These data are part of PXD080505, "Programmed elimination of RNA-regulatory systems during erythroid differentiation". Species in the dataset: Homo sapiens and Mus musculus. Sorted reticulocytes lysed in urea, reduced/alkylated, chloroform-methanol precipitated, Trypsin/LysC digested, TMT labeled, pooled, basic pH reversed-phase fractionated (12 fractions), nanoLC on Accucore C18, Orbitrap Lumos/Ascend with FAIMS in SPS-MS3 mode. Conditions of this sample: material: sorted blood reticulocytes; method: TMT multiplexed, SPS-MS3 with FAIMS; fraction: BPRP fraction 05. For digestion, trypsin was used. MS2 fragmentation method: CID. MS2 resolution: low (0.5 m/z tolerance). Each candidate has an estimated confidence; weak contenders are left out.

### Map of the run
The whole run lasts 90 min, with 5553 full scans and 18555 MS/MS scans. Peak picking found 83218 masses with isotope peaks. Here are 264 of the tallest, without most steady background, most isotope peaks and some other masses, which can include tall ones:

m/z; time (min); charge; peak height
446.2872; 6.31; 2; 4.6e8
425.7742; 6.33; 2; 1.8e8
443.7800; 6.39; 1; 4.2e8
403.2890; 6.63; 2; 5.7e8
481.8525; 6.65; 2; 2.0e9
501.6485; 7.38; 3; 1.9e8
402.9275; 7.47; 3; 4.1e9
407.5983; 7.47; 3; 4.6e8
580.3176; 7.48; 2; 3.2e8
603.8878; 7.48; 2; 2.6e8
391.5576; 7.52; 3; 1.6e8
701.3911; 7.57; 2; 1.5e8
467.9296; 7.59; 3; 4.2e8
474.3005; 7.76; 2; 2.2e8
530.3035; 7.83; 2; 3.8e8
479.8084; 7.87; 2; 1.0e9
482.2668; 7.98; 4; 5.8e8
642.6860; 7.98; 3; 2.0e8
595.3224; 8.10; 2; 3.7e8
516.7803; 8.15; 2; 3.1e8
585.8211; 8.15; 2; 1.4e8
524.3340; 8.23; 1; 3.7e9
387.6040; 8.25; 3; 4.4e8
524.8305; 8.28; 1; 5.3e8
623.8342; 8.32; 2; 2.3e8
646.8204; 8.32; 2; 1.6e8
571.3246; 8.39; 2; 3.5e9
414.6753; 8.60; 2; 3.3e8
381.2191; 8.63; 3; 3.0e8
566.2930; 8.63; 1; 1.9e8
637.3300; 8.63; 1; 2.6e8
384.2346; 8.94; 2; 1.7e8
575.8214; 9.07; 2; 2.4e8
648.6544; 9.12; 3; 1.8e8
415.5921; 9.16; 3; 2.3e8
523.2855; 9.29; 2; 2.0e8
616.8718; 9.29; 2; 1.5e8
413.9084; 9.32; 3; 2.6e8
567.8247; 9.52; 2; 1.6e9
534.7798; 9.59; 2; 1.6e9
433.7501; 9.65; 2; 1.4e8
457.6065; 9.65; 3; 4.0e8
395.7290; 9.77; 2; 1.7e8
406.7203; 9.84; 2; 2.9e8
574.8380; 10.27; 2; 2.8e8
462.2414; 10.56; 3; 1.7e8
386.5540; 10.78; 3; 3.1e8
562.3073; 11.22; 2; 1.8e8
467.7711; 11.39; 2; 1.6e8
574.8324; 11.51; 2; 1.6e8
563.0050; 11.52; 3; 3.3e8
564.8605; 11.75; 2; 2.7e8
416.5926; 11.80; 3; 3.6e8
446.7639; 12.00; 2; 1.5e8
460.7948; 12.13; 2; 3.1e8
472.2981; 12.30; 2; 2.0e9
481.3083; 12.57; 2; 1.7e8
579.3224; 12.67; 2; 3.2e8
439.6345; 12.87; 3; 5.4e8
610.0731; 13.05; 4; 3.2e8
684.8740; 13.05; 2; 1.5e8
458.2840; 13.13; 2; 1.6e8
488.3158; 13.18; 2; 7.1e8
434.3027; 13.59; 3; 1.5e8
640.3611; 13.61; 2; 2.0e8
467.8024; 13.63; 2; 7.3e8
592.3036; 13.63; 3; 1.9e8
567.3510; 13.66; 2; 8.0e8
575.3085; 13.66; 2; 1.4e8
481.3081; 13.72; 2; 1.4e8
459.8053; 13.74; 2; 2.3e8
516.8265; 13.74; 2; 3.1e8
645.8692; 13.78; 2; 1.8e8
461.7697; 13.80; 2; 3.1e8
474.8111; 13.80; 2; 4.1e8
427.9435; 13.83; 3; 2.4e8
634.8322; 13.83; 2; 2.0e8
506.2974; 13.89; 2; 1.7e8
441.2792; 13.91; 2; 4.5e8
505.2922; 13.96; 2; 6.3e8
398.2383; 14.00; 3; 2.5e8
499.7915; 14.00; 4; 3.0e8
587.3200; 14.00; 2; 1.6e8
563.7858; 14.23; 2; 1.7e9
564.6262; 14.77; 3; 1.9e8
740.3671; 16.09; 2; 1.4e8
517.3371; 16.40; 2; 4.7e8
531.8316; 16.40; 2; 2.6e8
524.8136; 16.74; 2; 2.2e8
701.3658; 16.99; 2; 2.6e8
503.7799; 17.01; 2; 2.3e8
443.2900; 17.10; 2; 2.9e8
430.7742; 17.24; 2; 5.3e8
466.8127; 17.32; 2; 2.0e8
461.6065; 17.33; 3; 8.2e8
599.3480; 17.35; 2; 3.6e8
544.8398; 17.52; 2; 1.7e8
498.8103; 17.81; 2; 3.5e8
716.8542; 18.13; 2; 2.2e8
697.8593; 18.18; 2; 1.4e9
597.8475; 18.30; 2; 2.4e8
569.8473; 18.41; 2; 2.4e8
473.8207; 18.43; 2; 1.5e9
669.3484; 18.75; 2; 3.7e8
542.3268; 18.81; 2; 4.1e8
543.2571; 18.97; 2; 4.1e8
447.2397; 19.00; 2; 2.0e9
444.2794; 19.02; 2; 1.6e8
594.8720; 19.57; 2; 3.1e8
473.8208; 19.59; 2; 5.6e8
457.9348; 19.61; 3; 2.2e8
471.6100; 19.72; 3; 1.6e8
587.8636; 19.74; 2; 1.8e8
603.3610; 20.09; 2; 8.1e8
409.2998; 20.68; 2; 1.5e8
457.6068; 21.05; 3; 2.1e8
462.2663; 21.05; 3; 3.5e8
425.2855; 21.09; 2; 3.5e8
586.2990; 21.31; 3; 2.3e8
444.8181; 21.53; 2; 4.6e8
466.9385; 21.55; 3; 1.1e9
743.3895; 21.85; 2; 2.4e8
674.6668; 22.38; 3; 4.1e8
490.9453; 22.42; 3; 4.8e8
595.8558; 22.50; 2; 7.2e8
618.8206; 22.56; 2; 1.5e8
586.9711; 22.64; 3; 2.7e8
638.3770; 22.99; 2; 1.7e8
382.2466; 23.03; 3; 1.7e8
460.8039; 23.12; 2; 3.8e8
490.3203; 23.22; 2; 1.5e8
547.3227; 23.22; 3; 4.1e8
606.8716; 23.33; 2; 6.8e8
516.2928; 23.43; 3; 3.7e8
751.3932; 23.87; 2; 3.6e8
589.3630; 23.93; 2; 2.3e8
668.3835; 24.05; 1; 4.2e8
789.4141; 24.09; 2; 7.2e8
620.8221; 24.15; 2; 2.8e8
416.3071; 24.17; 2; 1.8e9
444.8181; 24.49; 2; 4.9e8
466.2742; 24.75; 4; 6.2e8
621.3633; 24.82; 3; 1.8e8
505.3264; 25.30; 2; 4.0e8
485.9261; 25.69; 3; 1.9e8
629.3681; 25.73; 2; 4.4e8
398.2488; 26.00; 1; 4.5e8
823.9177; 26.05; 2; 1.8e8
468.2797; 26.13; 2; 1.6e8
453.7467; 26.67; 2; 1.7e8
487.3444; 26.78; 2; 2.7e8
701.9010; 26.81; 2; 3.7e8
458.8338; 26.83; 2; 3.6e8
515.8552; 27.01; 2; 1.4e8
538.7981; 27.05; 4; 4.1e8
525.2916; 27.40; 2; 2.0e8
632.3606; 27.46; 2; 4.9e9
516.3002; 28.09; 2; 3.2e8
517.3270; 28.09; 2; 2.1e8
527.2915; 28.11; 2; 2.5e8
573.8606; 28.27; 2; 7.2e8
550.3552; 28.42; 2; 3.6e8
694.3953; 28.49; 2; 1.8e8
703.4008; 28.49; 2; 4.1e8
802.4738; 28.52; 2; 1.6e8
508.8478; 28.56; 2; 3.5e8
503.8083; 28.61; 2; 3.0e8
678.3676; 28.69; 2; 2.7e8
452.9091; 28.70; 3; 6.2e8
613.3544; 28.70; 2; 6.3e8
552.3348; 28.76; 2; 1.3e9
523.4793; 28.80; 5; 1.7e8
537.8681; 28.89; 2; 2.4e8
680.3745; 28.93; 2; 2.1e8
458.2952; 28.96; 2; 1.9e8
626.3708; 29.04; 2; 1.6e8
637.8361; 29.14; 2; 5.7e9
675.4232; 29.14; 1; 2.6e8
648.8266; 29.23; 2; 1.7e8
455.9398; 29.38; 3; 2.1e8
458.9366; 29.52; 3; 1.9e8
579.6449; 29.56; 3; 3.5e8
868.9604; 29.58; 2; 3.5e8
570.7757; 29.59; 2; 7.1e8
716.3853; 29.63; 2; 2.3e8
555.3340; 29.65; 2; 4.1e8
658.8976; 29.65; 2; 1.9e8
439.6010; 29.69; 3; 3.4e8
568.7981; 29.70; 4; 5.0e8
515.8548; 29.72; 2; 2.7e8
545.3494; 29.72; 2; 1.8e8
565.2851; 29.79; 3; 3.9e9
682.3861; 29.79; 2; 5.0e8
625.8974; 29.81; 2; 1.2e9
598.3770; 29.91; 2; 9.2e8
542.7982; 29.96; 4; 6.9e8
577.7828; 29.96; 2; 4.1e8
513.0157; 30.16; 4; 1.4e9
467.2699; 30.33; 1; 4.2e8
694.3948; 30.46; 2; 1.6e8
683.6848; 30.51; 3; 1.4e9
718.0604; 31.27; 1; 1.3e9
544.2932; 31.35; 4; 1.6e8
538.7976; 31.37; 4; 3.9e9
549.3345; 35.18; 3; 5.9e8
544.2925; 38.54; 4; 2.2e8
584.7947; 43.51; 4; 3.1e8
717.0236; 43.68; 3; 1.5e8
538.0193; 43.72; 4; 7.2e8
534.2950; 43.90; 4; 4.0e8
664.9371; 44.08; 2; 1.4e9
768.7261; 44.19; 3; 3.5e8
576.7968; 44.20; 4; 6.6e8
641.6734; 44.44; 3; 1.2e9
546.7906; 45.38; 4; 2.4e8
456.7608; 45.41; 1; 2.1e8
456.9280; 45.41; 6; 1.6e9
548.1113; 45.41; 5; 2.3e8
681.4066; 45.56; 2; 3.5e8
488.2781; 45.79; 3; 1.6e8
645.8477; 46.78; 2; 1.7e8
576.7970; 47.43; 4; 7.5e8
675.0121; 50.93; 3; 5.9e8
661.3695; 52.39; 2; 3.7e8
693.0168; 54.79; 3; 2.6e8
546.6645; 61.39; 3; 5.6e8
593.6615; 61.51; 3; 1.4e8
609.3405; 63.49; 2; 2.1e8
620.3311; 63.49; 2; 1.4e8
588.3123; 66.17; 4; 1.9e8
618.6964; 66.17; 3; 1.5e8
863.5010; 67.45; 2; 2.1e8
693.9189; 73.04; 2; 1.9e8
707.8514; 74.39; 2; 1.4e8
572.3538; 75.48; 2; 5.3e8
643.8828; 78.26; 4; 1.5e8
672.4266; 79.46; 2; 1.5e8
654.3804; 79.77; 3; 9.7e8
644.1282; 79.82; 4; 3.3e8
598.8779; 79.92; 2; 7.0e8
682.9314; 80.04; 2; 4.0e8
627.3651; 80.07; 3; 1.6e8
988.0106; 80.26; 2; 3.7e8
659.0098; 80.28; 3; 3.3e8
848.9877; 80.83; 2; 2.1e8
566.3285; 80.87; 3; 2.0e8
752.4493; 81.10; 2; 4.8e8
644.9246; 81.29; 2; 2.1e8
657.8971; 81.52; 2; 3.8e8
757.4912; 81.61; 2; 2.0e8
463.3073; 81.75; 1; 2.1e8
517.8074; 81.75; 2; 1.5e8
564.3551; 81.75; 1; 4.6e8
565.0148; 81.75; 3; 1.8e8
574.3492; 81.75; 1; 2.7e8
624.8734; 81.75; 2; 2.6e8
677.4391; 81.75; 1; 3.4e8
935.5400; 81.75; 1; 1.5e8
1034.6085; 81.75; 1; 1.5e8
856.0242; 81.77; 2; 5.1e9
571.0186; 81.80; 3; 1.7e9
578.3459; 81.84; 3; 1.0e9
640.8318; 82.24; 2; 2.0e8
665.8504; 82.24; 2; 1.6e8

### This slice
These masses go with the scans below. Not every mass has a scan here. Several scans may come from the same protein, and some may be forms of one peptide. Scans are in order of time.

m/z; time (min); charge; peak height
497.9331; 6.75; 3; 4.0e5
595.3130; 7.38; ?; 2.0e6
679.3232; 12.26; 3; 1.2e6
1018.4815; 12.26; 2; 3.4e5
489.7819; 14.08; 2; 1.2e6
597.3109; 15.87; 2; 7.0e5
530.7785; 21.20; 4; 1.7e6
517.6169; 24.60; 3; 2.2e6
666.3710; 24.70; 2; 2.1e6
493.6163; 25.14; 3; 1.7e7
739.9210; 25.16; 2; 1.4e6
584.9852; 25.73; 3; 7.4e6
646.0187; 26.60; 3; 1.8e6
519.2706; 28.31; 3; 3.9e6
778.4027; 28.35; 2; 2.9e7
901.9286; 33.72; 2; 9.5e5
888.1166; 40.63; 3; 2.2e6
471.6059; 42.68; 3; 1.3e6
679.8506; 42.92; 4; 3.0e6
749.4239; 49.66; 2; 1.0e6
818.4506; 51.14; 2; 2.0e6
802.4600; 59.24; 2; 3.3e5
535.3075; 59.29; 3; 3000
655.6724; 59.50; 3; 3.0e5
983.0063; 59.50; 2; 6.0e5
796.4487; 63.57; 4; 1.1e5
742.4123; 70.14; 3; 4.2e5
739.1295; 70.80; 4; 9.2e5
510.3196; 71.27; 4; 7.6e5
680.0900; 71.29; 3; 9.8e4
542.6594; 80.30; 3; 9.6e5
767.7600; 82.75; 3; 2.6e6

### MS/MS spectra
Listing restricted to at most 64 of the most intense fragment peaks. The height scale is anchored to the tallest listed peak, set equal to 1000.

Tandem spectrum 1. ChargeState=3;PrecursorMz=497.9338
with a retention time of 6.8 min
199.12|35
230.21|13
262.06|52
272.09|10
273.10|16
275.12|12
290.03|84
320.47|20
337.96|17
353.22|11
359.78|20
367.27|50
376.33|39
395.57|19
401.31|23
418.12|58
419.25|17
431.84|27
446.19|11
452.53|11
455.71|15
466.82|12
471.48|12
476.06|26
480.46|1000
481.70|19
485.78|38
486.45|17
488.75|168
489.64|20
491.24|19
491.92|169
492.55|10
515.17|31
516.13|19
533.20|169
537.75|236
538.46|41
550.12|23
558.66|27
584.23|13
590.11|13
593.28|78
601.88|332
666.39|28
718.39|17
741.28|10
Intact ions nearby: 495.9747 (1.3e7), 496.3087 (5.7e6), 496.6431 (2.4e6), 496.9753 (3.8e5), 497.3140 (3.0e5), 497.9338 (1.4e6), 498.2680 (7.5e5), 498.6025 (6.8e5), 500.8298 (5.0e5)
Peak identities: a_2 (262.06); b_2 (290.03); y_2^2 (367.27); y_1 (376.33); b_3 (418.12); b_3+i (419.25); y_3^2 (431.84); y_4^2 (480.46); precursor-H2O^3 (491.92); b_4-H2O (515.17); b_4 (533.20); y_5^2 (537.75); y_6^2 (601.88); y_7^2 (666.39)
Rank 1: C(cam)EQDPEK(tmt)K(tmt) (prob. 0.99)
Source protein: Exocyst complex component 8 (Exoc8, Q6PGF7)

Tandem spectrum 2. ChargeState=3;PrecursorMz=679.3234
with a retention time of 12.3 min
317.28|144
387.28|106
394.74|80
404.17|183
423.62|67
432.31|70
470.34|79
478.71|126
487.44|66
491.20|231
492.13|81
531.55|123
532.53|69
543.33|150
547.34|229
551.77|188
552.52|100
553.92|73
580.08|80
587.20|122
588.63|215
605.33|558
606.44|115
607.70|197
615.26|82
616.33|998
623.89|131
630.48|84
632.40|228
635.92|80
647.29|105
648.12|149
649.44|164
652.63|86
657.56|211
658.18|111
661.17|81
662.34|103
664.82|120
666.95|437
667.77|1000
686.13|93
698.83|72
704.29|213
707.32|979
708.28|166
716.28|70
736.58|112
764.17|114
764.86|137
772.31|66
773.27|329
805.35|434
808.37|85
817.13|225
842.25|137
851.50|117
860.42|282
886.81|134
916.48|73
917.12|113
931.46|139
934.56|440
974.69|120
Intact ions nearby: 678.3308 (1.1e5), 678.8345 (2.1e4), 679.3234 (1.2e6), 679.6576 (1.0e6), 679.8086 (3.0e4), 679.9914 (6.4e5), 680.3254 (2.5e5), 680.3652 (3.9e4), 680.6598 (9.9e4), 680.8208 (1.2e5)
Peak identities: y_3 (317.28); y_4 (404.17); b_2 (432.31); y_5 (491.20); y_5+i (492.13); b_3 (547.34); b_8^2 (551.77); y_6 (605.33); y_6+i (606.44); b_9^2 (616.33); y_12^2 (632.40); b_10^2 (666.95); y_7 (704.29); b_11-H2O^2 (707.32); b_11^2 (716.28); b_5 or b_12^2 (773.27); y_8 (805.35); b_13^2 (817.13); b_6 or b_14^2 (860.42); y_9-H2O (916.48); b_16^2 (931.46); y_9 (934.56)
Rank 1: (tmt)-MADPESNQETVNSSAAR (prob. 0.99)
Source protein: E3 ubiquitin-protein ligase TRIP12 (Trip12, G5E870)

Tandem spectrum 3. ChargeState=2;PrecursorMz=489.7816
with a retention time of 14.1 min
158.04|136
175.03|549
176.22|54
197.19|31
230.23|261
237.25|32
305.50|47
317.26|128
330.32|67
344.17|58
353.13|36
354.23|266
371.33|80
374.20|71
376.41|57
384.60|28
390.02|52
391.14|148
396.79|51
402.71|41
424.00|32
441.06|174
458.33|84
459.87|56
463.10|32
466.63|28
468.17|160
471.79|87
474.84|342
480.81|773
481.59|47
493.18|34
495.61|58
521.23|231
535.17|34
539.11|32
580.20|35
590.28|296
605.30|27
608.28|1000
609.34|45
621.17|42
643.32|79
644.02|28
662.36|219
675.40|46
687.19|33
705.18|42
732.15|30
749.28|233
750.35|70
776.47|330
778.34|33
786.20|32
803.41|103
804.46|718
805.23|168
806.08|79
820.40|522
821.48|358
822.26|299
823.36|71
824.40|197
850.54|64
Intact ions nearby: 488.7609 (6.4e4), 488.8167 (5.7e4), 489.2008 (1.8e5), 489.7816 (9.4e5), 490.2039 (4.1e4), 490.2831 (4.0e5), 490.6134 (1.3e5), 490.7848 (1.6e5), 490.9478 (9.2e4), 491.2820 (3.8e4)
Peak identities: y_1-NH3 (158.04); y_1 (175.03); b_1 (317.26); y_3-NH3 (354.23); y_3 (371.33); b_2 (374.20); y_4 (458.33); precursor-H2O^2 (480.81); a_3 (493.18); b_3 (521.23); b_4-H2O (590.28); y_5 (605.30); b_4 (608.28); b_4+i (609.34); y_6 (662.36); b_6 (804.46)
Rank 1: (tmt)-SGFSPVR (prob. 0.99)
Source protein: Protein-glutamine gamma-glutamyltransferase E (TGM3, Q08188, Homo sapiens)

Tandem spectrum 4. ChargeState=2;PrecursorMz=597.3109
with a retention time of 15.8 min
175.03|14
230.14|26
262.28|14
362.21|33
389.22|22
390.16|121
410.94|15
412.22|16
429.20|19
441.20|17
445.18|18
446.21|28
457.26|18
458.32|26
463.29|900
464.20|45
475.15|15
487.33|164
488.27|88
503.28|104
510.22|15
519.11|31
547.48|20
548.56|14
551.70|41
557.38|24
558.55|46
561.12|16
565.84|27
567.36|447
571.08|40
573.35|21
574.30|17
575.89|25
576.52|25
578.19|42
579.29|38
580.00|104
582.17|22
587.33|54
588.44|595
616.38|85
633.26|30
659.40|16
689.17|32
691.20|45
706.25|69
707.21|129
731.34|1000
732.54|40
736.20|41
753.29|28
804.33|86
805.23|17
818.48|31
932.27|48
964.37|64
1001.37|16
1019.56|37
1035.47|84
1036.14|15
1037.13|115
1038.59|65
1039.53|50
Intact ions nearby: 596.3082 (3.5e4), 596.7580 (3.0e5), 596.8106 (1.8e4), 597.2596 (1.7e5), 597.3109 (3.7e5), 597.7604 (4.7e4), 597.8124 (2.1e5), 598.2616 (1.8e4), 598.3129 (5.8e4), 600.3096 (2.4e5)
Peak identities: y_1 (175.03); a_1 (362.21); b_1 (390.16); y_4-NH3 (446.21); y_4 (463.29); y_4+i (464.20); b_2 (503.28); y_5 (578.19); precursor-H2O^2 (588.44); b_3 (616.38); y_6 (691.20); b_4 (731.34); y_7 (804.33); y_7+i (805.23); b_5 (818.48); b_6 (932.27); b_7 (1019.56)
Rank 1: (tmt)-C(cam)LLDSNSR (prob. 0.99)
Source protein: Gamma-tubulin complex component 3 (Tubgcp3, P58854)

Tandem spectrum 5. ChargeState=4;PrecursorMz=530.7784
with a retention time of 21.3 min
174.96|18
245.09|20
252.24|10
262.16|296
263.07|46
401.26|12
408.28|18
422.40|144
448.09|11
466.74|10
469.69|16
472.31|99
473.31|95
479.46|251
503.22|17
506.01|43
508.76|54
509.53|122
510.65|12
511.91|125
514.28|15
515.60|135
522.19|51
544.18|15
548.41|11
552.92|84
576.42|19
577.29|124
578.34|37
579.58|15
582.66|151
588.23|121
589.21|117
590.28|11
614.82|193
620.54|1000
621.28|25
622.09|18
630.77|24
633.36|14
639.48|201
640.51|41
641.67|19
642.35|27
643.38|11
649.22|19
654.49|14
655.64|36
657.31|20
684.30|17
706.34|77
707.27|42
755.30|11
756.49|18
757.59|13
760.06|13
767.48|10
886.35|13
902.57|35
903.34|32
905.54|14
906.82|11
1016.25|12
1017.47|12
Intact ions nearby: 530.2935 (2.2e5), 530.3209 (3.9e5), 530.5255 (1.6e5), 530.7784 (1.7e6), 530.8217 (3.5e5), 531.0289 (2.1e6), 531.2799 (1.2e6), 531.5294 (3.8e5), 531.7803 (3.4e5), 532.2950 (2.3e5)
Peak identities: y_2 (262.16); b_5^2 (422.40); y_10^3 (472.31); b_6^2 (479.46); y_7^2 (508.76); b_9^3 (511.91); y_11^3 (515.60); b_7^2 (552.92); b_3 (577.29); b_3+i (578.34); y_8^2 (582.66); y_5 (588.23); b_12^3 (620.54); y_9^2 (639.48); b_4 (706.34); b_4+i (707.27)
Rank 1: (tmt)-FAEEHNFAK(tmt)PNDSR (prob. 0.99)
Source protein: Probable tRNA(His) guanylyltransferase (Thg1l, Q9CY52)

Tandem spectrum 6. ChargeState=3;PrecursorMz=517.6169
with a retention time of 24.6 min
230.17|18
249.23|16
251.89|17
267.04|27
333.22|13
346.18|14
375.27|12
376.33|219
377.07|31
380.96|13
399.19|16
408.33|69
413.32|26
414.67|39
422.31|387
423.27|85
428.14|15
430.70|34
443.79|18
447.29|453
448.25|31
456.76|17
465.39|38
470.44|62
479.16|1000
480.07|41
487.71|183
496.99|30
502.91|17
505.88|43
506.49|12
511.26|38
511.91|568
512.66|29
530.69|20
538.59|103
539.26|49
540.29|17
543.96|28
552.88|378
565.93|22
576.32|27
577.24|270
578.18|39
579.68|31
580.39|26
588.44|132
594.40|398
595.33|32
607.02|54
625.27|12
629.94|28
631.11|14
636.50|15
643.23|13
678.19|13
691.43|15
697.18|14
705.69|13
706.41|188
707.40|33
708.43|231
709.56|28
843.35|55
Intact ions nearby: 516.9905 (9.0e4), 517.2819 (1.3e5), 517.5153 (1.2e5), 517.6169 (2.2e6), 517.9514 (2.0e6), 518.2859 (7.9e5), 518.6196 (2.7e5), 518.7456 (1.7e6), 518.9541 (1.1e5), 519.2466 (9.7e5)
Against scan 5, the neutral mass is about 569.26 Da lighter. Recurring here: that scan's b_3, b_4, b_5^2 and b_6^2.
Peak identities: y_1 (376.33); b_5^2 (422.31); y_2 (447.29); b_6^2 (479.16); y_6^2 (487.71); precursor-H2O^3 (511.91); b_3 (577.24); b_3+i (578.18); b_8^2 (588.44); y_3 (594.40); y_3+i (595.33); b_4 (706.41); b_4+i (707.40); y_4 (708.43); y_4+i (709.56); b_5 (843.35)
Rank 1: (tmt)-FAEEHNFAK(tmt) (prob. 0.99)
Source protein: Probable tRNA(His) guanylyltransferase (Thg1l, Q9CY52)

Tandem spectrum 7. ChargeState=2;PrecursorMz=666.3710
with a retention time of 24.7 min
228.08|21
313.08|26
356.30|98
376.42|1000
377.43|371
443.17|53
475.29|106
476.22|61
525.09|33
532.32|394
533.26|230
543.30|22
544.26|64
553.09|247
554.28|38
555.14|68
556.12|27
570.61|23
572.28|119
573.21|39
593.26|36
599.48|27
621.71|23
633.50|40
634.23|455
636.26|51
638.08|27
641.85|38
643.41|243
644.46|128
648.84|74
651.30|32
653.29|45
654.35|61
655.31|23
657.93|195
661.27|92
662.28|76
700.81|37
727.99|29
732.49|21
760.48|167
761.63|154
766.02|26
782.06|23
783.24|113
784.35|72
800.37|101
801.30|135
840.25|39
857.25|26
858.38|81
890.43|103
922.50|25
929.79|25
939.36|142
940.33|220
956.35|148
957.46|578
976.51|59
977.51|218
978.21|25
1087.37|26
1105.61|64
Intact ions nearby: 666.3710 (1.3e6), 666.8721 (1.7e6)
Peak identities: b_2 (228.08); b_3 (356.30); y_1 (376.42); b_4 (443.17); y_2 (475.29); y_3 (532.32); y_8^2 (553.09); b_5-NH3 (555.14); b_5-NH3+i (556.12); b_5 (572.28); b_5+i (573.21); y_4-H2O (643.41); y_4-H2O+i (644.46); b_6-H2O (653.29); b_6-NH3 (654.35); b_6-NH3+i (655.31); y_4 (661.27); y_5 (760.48); b_7-NH3 (783.24); b_7-NH3+i (784.35); b_7 (800.37); b_8 (857.25); b_9-NH3 (939.36); b_9 (956.35); y_7 (976.51)
Rank 1: NLQSEVEGVK(tmt) (prob. 0.99)
Source protein: Vesicle-associated membrane protein 8 (Vamp8, O70404)

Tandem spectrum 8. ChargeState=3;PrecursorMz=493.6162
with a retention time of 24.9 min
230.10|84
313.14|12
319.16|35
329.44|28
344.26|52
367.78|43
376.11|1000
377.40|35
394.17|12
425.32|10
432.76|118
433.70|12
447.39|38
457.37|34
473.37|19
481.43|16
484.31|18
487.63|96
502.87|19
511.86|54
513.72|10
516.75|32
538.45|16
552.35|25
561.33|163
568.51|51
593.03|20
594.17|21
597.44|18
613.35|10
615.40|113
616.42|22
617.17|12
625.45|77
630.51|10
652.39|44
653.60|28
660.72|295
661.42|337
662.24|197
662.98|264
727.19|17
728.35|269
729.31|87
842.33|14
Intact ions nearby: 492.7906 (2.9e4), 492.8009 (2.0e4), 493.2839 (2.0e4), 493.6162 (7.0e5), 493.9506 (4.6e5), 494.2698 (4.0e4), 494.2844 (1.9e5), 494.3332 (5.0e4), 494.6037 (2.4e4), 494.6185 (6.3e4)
Peak identities: b_1 (344.26); y_1 or b_5^2 (376.11); b_6^2 (432.76); y_2 (447.39); b_2 (457.37); precursor-H2O^3 (487.63); y_8^2 (511.86); b_8^2 (516.75); b_9^2 (552.35); y_9^2 (568.51); y_4 (615.40); y_4+i (616.42)
Rank 1: (tmt)-NIGVDNPAAK(tmt) + a sodium ion in place of a proton (+21.982 Da) (site open) (prob. 0.90)
Source protein: T-complex protein 1 subunit beta (Cct2, P80314)

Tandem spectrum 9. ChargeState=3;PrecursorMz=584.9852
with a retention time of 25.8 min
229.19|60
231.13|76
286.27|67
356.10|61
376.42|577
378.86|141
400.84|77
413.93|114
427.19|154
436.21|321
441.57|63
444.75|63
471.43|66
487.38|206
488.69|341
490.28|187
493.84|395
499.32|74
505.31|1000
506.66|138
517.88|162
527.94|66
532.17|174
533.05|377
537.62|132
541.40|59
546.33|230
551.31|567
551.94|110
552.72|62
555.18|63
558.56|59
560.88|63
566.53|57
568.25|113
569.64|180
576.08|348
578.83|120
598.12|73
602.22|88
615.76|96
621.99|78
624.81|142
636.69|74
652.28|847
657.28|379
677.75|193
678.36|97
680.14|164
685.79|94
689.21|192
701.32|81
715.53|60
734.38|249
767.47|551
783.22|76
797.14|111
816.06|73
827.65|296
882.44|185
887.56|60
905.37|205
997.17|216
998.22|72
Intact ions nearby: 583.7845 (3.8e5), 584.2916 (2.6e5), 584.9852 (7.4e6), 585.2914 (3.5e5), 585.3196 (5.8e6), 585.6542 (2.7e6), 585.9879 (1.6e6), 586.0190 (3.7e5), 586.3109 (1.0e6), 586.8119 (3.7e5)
Peak identities: b_3 (286.27); y_1 (376.42); b_5^2 (378.86); b_6^2 (436.21); y_5^2 (441.57); y_2-H2O (487.38); y_8^3 or y_6-H2O^2 (490.28); b_7^2 (493.84); y_6^2 (499.32); y_2 (505.31); y_9^3 (533.05); b_8^2 (551.31); b_9^2 (624.81); y_3 (652.28); y_7^2 (677.75); b_10^2 (689.21); y_8^2 (734.38); y_4 (767.47); y_10^2 (827.65); y_5 (882.44)
Rank 1: VGELK(tmt)DDDFEK(tmt) (prob. 0.99)
Source protein: Dual specificity mitogen-activated protein kinase kinase 1 (Map2k1, P31938)

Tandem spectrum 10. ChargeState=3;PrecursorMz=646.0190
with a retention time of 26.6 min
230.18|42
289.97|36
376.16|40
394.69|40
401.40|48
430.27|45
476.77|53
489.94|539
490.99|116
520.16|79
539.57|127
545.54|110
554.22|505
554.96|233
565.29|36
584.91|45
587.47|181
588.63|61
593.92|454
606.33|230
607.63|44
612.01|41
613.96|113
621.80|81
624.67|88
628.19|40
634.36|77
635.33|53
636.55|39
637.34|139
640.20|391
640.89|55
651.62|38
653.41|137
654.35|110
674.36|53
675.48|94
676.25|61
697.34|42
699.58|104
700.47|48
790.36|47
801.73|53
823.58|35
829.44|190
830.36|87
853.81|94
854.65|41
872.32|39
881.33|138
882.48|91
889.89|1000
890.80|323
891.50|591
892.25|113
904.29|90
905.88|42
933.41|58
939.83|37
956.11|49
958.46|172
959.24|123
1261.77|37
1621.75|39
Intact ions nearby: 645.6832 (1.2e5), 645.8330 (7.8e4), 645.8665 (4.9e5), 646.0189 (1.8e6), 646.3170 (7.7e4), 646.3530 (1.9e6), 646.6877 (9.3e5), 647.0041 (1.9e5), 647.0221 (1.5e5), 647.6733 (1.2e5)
Peak identities: y_1 (376.16); y_2 (539.57); y_7-H2O^2 (545.54); y_7^2 (554.22); b_6^2 (584.91); b_1 (587.47); b_1+i (588.63); precursor-H2O^3 (640.20); y_3 (653.41); y_9^2 (675.48); b_8^2 (699.58); a_3 (801.73); b_3 (829.44); b_3+i (830.36)
Rank 1: (tmt)-K(tmt)LEEGMDNYK(tmt), carrying a sodium ion in place of a proton (+21.982 Da) at an undetermined site (prob. 0.90)
Source protein: Glutathione S-transferase omega-1 (Gsto1, O09131)

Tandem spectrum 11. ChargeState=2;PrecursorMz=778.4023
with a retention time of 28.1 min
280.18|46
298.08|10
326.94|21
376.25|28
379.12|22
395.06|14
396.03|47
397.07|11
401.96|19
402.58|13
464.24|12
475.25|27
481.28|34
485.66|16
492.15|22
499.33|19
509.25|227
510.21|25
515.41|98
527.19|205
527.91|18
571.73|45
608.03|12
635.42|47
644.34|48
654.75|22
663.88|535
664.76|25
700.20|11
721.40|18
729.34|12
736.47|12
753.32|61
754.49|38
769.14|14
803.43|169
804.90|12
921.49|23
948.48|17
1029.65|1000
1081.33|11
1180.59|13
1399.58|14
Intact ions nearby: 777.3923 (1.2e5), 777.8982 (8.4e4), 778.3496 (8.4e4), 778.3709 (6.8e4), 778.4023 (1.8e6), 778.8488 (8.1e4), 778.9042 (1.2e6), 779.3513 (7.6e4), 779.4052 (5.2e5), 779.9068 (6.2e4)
Peak identities: b_3 (326.94); y_1 (376.25); b_4-H2O (396.03); y_2 (475.25); b_5-H2O (509.25); y_7^2 (515.41); b_5 (527.19); y_8^2 (571.73); y_3 (635.42); y_10-H2O^2 (654.75); y_10^2 (663.88); b_7 (753.32); b_7+i (754.49); y_5 (803.43); b_9 (921.49); y_7 (1029.65)
Rank 1: NDPSLPEPAC(cam)VK(tmt) (prob. 0.99)
Source protein: Asparagine--tRNA ligase, cytoplasmic (Nars1, Q8BP47)

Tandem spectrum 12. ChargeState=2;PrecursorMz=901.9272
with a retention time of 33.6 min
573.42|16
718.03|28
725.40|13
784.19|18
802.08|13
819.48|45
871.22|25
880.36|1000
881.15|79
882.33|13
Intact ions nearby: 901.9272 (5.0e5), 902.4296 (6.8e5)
Peak identities: -
Rank 1: unidentified

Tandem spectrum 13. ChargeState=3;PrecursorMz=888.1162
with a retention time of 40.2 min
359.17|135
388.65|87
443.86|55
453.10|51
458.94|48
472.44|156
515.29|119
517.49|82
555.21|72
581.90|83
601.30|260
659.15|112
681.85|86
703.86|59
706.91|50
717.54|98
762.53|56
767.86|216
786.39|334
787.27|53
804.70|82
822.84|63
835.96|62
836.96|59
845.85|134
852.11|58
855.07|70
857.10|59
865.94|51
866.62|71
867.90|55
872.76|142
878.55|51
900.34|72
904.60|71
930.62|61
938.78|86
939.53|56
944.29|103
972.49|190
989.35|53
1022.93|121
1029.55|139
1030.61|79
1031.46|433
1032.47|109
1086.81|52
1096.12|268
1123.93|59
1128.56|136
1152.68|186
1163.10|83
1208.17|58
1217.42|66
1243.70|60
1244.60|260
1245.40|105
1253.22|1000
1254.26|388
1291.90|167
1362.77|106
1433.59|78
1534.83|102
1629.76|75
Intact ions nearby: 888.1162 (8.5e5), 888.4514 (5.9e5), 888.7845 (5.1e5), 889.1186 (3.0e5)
Peak identities: b_1 (359.17); b_2 (472.44); y_2-NH3 or b_7^2 (515.29); y_6^2 (517.49); y_7^2 (581.90); b_3 (601.30); y_9^2 (681.85); y_10^2 (717.54); y_11^2 (767.86); b_5 (786.39); b_5+i (787.27); y_13^2 (845.85); y_5 (904.60); y_14^2 (938.78); b_6 (972.49); b_7 (1029.55); b_7+i (1030.61); y_16^2 (1031.46); y_17^2 (1096.12); b_8 (1128.56); y_18^2 (1152.68); b_18^2 (1244.60); y_9 (1362.77); y_10 (1433.59); y_11 (1534.83); b_13 (1629.76)
Rank 1: (tmt)-EIEGQWGVTAAEEEEENK(tmt)R (prob. 0.99)
Source protein: Gamma-tubulin complex component 3 (Tubgcp3, P58854)

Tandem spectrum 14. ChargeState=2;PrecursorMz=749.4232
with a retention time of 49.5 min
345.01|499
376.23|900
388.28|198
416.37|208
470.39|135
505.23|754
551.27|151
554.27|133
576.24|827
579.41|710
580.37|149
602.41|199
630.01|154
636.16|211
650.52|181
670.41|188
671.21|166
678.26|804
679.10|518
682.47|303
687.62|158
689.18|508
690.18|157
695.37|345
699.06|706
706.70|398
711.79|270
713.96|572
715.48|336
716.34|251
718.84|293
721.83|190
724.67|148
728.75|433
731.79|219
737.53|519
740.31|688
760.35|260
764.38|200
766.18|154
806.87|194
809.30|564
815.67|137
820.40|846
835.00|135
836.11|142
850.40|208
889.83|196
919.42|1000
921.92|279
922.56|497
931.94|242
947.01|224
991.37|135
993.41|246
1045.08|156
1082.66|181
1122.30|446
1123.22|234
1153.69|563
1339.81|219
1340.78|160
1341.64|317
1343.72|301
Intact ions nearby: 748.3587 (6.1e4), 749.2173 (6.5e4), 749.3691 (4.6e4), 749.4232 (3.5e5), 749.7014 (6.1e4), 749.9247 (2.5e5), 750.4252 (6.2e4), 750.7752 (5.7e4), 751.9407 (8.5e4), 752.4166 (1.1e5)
Peak identities: b_1 (345.01); y_1 (376.23); a_2 (388.28); b_2 (416.37); y_2 (505.23); a_3 (551.27); y_3 (576.24); b_3 (579.41); b_3+i (580.37); b_4 (678.26); y_4 (689.18); y_4+i (690.18); precursor-H2O^2 (740.31); b_5 (809.30); y_5 (820.40); y_6 (919.42); b_6 (922.56); b_7 (993.41); y_7 (1082.66); b_8 (1122.30); b_8+i (1123.22); y_8 (1153.69)
Rank 1: (tmt)-DAYVMIAEK(tmt) (prob. 0.99)
Source protein: Phosphatidylinositol 3,4,5-trisphosphate-dependent Rac exchanger 1 protein (Prex1, Q69ZK0)

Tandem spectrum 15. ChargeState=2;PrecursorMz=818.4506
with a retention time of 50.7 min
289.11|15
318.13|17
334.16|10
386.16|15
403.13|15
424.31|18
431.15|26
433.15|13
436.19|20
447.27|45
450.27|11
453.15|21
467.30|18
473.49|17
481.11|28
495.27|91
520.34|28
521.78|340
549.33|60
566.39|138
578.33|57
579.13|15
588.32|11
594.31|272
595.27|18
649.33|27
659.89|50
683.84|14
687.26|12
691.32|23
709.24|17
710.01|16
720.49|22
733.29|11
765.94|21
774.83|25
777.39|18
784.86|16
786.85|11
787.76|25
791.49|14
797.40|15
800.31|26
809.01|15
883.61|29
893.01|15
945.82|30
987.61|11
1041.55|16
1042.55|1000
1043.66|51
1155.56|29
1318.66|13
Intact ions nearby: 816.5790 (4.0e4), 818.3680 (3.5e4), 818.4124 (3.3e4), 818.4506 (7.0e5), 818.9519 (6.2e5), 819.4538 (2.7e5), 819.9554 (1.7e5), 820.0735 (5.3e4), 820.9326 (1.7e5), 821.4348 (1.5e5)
Peak identities: a_4 (453.15); b_4 (481.11); y_3 (520.34); y_8^2 (521.78); a_5 (566.39); y_9^2 (578.33); b_5 (594.31); b_5+i (595.27); y_4 (649.33); y_10^2 (659.89); b_6 (691.32); y_5 (720.49); y_8 (1042.55); y_8+i (1043.66); y_9 (1155.56)
Rank 1: FAVYLPPQAESGK(tmt) (prob. 0.99)
Source protein: S-formylglutathione hydrolase (Esd, Q9R0P3)

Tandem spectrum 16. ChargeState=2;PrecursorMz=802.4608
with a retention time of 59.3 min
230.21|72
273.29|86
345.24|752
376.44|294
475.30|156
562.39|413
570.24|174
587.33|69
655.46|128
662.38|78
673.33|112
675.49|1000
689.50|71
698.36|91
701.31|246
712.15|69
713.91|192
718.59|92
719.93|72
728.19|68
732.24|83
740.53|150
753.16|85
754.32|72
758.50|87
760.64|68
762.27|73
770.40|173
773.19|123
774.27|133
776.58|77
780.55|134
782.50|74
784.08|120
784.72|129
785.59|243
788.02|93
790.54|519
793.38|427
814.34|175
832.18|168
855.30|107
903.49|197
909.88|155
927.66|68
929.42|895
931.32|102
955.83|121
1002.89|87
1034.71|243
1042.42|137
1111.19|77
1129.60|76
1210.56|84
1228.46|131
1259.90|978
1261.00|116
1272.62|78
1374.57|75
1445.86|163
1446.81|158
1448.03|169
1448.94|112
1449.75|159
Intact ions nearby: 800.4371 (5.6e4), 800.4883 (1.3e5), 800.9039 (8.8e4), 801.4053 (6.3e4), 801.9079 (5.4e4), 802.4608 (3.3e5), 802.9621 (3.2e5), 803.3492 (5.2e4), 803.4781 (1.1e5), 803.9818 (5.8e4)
Peak identities: b_1 (345.24); y_1 (376.44); y_2 (475.30); y_3 (562.39); b_3 (570.24); a_4 (673.33); y_4 (675.49); b_4 (701.31); y_5 (790.54); precursor-H2O^2 (793.38); b_5 (814.34); y_6 (903.49); b_6 (929.42); y_7 (1034.71); b_7 (1042.42); b_8 (1129.60); b_9-H2O (1210.56); b_9 (1228.46); y_9 (1259.90); y_9+i (1261.00)
Rank 1: (tmt)-DPQMIDISVK(tmt) (prob. 0.99)
Source protein: Intermembrane lipid transfer protein VPS13A (Vps13a, Q5H8C4)

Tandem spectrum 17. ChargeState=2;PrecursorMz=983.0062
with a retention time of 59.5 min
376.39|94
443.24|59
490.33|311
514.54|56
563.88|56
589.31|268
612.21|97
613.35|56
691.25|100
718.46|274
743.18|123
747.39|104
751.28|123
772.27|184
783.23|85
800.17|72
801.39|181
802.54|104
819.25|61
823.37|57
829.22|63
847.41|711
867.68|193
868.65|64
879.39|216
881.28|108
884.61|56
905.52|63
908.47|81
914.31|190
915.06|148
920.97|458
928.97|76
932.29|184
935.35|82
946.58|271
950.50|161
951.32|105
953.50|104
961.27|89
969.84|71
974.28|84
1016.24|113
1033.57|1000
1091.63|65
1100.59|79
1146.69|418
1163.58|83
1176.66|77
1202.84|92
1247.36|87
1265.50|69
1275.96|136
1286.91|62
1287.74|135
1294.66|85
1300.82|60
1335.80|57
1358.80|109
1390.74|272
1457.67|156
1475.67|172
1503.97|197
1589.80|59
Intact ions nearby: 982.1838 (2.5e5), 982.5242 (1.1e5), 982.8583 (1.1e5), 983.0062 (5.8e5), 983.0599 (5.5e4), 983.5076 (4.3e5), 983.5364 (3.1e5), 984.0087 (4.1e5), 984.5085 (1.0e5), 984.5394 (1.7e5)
Peak identities: y_1 (376.39); y_2 (490.33); y_3 (589.31); y_4 (718.46); b_8-H2O (801.39); b_8-H2O+i (802.54); b_8 (819.25); y_5 (847.41); y_15-H2O^2 (908.47); y_6 (946.58); precursor-H2O^2 (974.28); y_7 (1033.57); b_11-H2O (1100.59); y_8 (1146.69); y_10 (1390.74); b_14-H2O (1457.67); b_14 (1475.67); y_11 (1503.97); b_15 (1589.80)
Rank 1: MGSSVIDEISVEEVNK(tmt) (prob. 0.99)
Source protein: Structural maintenance of chromosomes protein 4 (Smc4, Q8CG47)

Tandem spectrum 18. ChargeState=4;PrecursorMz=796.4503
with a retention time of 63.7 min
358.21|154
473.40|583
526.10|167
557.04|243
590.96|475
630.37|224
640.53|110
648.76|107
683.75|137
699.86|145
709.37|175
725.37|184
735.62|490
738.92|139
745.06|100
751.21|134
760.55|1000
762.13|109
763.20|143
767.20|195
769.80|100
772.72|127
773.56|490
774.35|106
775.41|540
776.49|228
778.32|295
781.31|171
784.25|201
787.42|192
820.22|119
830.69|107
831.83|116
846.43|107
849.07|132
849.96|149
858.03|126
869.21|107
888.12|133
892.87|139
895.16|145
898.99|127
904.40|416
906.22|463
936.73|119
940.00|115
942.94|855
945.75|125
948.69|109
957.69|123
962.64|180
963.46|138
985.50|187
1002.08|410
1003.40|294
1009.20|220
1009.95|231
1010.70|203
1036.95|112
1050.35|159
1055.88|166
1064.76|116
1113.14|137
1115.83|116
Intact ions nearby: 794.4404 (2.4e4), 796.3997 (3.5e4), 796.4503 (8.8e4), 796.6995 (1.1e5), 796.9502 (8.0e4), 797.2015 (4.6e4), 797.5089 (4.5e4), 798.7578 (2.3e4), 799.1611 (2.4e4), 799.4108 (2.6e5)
Peak identities: b_1 (358.21); y_2 (473.40); y_6^2 (557.04); b_8^2 (590.96); b_10^2 (699.86); b_11^2 (735.62); y_3 (830.69); b_20^3 (904.40); b_14^2 (906.22); y_21^3 (942.94); b_15^2 (962.64); y_14^2 (1002.08); b_17^2 (1064.76); b_18^2 (1113.14)
Rank 1: (tmt)-QPQQRPTDMSALNNLFGPQK(tmt)PK(tmt) (prob. 0.99)
Source protein: SCY1-like protein 2 (Scyl2, Q8CFE4)

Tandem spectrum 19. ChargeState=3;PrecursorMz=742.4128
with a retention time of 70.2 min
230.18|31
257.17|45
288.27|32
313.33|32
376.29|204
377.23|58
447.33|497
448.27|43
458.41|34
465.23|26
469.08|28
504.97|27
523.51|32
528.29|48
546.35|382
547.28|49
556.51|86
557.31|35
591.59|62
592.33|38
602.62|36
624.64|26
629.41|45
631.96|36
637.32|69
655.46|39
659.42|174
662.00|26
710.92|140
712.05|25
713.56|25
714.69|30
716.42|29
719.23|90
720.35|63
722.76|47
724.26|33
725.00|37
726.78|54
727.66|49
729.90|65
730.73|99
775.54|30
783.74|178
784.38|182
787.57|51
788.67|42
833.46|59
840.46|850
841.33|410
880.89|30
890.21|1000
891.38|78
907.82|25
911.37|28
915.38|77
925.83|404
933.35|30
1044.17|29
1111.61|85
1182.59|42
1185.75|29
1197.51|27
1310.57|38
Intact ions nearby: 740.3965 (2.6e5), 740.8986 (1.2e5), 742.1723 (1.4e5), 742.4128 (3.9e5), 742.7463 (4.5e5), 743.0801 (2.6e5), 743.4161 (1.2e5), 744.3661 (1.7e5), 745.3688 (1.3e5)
Peak identities: y_1 (376.29); y_2 (447.33); y_2+i (448.27); y_6^2 (458.41); y_3 (546.35); b_7^2 (556.51); y_4 (659.42); b_10-H2O^2 (710.92); b_11^2 (784.38); y_5 (787.57); b_12^2 (840.46); b_13^2 (890.21); b_14^2 (925.83); b_7 (1111.61); b_8 (1182.59); y_9 (1185.75); b_9 (1310.57)
Rank 1: (tmt)-FLYEEEAAQQQLVAK(tmt) (prob. 0.99)
Source protein: 3'-5' exoribonuclease HELZ2 (Helz2, E9QAM5)

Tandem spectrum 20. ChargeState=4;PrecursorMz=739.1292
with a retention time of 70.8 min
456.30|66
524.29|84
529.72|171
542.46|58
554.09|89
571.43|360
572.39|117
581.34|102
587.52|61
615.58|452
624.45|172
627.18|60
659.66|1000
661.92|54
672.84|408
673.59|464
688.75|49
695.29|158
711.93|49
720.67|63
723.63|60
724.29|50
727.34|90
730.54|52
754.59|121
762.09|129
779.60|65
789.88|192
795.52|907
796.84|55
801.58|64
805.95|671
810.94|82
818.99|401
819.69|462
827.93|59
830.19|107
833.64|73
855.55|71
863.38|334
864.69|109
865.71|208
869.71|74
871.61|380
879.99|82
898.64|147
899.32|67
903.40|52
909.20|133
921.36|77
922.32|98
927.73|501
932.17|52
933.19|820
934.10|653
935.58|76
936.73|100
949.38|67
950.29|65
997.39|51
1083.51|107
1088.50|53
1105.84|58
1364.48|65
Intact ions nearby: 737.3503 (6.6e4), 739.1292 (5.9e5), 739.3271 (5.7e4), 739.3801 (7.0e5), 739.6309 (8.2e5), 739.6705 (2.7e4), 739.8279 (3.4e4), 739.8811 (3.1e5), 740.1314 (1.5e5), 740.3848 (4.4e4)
Peak identities: b_2 (456.30); y_4 (524.29); b_5^2 (529.72); y_9^2 (542.46); b_3 (571.43); b_3+i (572.39); b_7^2 (615.58); b_8^2 (672.84); b_9^2 (754.59); y_18^3 (795.52); b_10^2 (830.19); y_14^2 (863.38); y_9 (1083.51)
Rank 1: (tmt)-IIDK(tmt)EGDDYEVLPNSNFYVSR plus a sodium ion in place of a proton (+21.982 Da), site not determined (prob. 0.25) or (tmt)-IIDK(tmt)EGDDYEVIPNSNFYVSR with a sodium ion in place of a proton (+21.982 Da) (unlocalised) (prob. 0.10)
Source protein: Structural maintenance of chromosomes protein 4 (Smc4, Q8CG47), if the peptide is right

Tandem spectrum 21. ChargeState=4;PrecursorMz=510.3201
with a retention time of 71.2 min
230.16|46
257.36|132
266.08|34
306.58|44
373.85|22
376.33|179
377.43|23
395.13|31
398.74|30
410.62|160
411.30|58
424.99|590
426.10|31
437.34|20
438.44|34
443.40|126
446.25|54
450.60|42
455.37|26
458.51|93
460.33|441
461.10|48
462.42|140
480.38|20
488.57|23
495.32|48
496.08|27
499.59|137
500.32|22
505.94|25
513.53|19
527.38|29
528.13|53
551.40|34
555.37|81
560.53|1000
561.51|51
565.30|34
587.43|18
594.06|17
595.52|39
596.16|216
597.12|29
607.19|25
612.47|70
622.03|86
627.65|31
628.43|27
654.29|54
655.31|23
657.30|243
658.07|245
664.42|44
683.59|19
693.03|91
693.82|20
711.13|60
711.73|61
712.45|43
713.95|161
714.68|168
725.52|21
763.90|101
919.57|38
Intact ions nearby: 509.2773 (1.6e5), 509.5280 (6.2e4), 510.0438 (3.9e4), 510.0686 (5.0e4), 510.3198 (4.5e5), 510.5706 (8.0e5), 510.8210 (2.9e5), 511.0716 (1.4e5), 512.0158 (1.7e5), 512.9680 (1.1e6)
Peak identities: y_2^2 (257.36); y_1 (376.33); y_1+i (377.43); b_6^2 (424.99); y_10^3 (443.40); b_2 (458.51); b_7^2 (460.33); y_11^3 (462.42); a_3 (527.38); b_3 (555.37); y_8^2 (560.53); y_9^2 (596.16); y_3 (612.47); b_10^2 (622.03); b_11^2 (657.30); y_10^2 (664.42); y_11^2 (693.03); b_12^2 (713.95); y_4 (725.52); b_13^2 (763.90); b_7 (919.57)
Rank 1: (tmt)-VEPVGHAPLLALVHK(tmt) (prob. 0.99)
Source protein: E3 ubiquitin-protein ligase TRIP12 (Trip12, G5E870)

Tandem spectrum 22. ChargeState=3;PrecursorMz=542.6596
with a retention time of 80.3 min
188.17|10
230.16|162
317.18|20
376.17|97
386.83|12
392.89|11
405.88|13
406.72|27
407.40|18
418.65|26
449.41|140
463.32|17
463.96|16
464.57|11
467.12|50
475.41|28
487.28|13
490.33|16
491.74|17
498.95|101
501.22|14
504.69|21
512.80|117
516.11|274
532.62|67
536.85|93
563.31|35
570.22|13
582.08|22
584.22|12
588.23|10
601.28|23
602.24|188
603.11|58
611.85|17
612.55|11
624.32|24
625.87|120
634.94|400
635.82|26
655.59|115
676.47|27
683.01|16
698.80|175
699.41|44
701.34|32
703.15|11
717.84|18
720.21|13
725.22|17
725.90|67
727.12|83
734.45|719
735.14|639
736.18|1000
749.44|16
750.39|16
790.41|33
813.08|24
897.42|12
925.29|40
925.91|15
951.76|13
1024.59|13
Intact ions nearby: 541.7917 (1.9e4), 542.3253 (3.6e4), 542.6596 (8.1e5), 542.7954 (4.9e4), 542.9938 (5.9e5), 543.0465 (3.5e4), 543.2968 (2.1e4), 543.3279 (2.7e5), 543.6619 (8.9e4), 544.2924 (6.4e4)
Peak identities: -
Rank 1: unassigned

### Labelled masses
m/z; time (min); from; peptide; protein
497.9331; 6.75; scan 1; C(cam)EQDPEK(tmt)K(tmt); Exoc8
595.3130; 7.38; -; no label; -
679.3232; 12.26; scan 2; (tmt)-MADPESNQETVNSSAAR; Trip12
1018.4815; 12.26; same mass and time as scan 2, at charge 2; (tmt)-MADPESNQETVNSSAAR; Trip12
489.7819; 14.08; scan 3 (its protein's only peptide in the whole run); (tmt)-SGFSPVR; TGM3 (rests on one peptide)
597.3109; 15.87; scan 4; (tmt)-C(cam)LLDSNSR; Tubgcp3
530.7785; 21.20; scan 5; (tmt)-FAEEHNFAK(tmt)PNDSR; Thg1l
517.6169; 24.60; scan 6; (tmt)-FAEEHNFAK(tmt); Thg1l
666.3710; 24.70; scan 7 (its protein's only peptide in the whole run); NLQSEVEGVK(tmt); Vamp8 (rests on one peptide)
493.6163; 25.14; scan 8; (tmt)-NIGVDNPAAK(tmt), carrying a sodium ion in place of a proton (+21.982 Da) at an undetermined site; Cct2
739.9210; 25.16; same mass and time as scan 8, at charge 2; (tmt)-NIGVDNPAAK(tmt), carrying a sodium ion in place of a proton (+21.982 Da) at an undetermined site; Cct2
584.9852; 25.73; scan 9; VGELK(tmt)DDDFEK(tmt); Map2k1
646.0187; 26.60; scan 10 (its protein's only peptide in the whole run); (tmt)-K(tmt)LEEGMDNYK(tmt) + a sodium ion in place of a proton (+21.982 Da) (site open); Gsto1 (rests on one peptide)
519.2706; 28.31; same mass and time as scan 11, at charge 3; NDPSLPEPAC(cam)VK(tmt); Nars1
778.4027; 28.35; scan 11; NDPSLPEPAC(cam)VK(tmt); Nars1
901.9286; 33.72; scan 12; no label; -
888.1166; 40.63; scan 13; (tmt)-EIEGQWGVTAAEEEEENK(tmt)R; Tubgcp3
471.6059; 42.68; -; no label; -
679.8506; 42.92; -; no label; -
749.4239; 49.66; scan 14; (tmt)-DAYVMIAEK(tmt); Prex1
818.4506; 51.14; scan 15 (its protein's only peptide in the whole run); FAVYLPPQAESGK(tmt); Esd (rests on one peptide)
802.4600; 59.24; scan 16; (tmt)-DPQMIDISVK(tmt); Vps13a
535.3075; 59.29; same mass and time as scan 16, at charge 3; (tmt)-DPQMIDISVK(tmt); Vps13a
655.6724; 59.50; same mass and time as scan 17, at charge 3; MGSSVIDEISVEEVNK(tmt); Smc4
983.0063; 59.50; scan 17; MGSSVIDEISVEEVNK(tmt); Smc4
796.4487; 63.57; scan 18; (tmt)-QPQQRPTDMSALNNLFGPQK(tmt)PK(tmt); Scyl2
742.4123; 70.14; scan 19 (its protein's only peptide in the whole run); (tmt)-FLYEEEAAQQQLVAK(tmt); Helz2 (rests on one peptide)
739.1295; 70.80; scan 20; (tmt)-IIDK(tmt)EGDDYEVLPNSNFYVSR, carrying a sodium ion in place of a proton (+21.982 Da) at an undetermined site (only a guess); Smc4, if the peptide is right
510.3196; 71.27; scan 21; (tmt)-VEPVGHAPLLALVHK(tmt); Trip12
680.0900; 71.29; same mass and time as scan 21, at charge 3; (tmt)-VEPVGHAPLLALVHK(tmt); Trip12
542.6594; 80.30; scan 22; no label; -
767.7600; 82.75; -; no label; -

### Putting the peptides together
- Scans 2 and 21: 2 peptides of E3 ubiquitin-protein ligase TRIP12 (Trip12, G5E870). These scans cover residues 356-372 and 1240-1254 of its 2025 residues.
- Scans 4 and 13: 2 peptides of Gamma-tubulin complex component 3 (Tubgcp3, P58854). These scans cover residues 760-767 and 812-830 of its 905 residues.
- Scans 5 and 6: 2 peptides of Probable tRNA(His) guanylyltransferase (Thg1l, Q9CY52). These scans cover residues 65-78 of its 298 residues.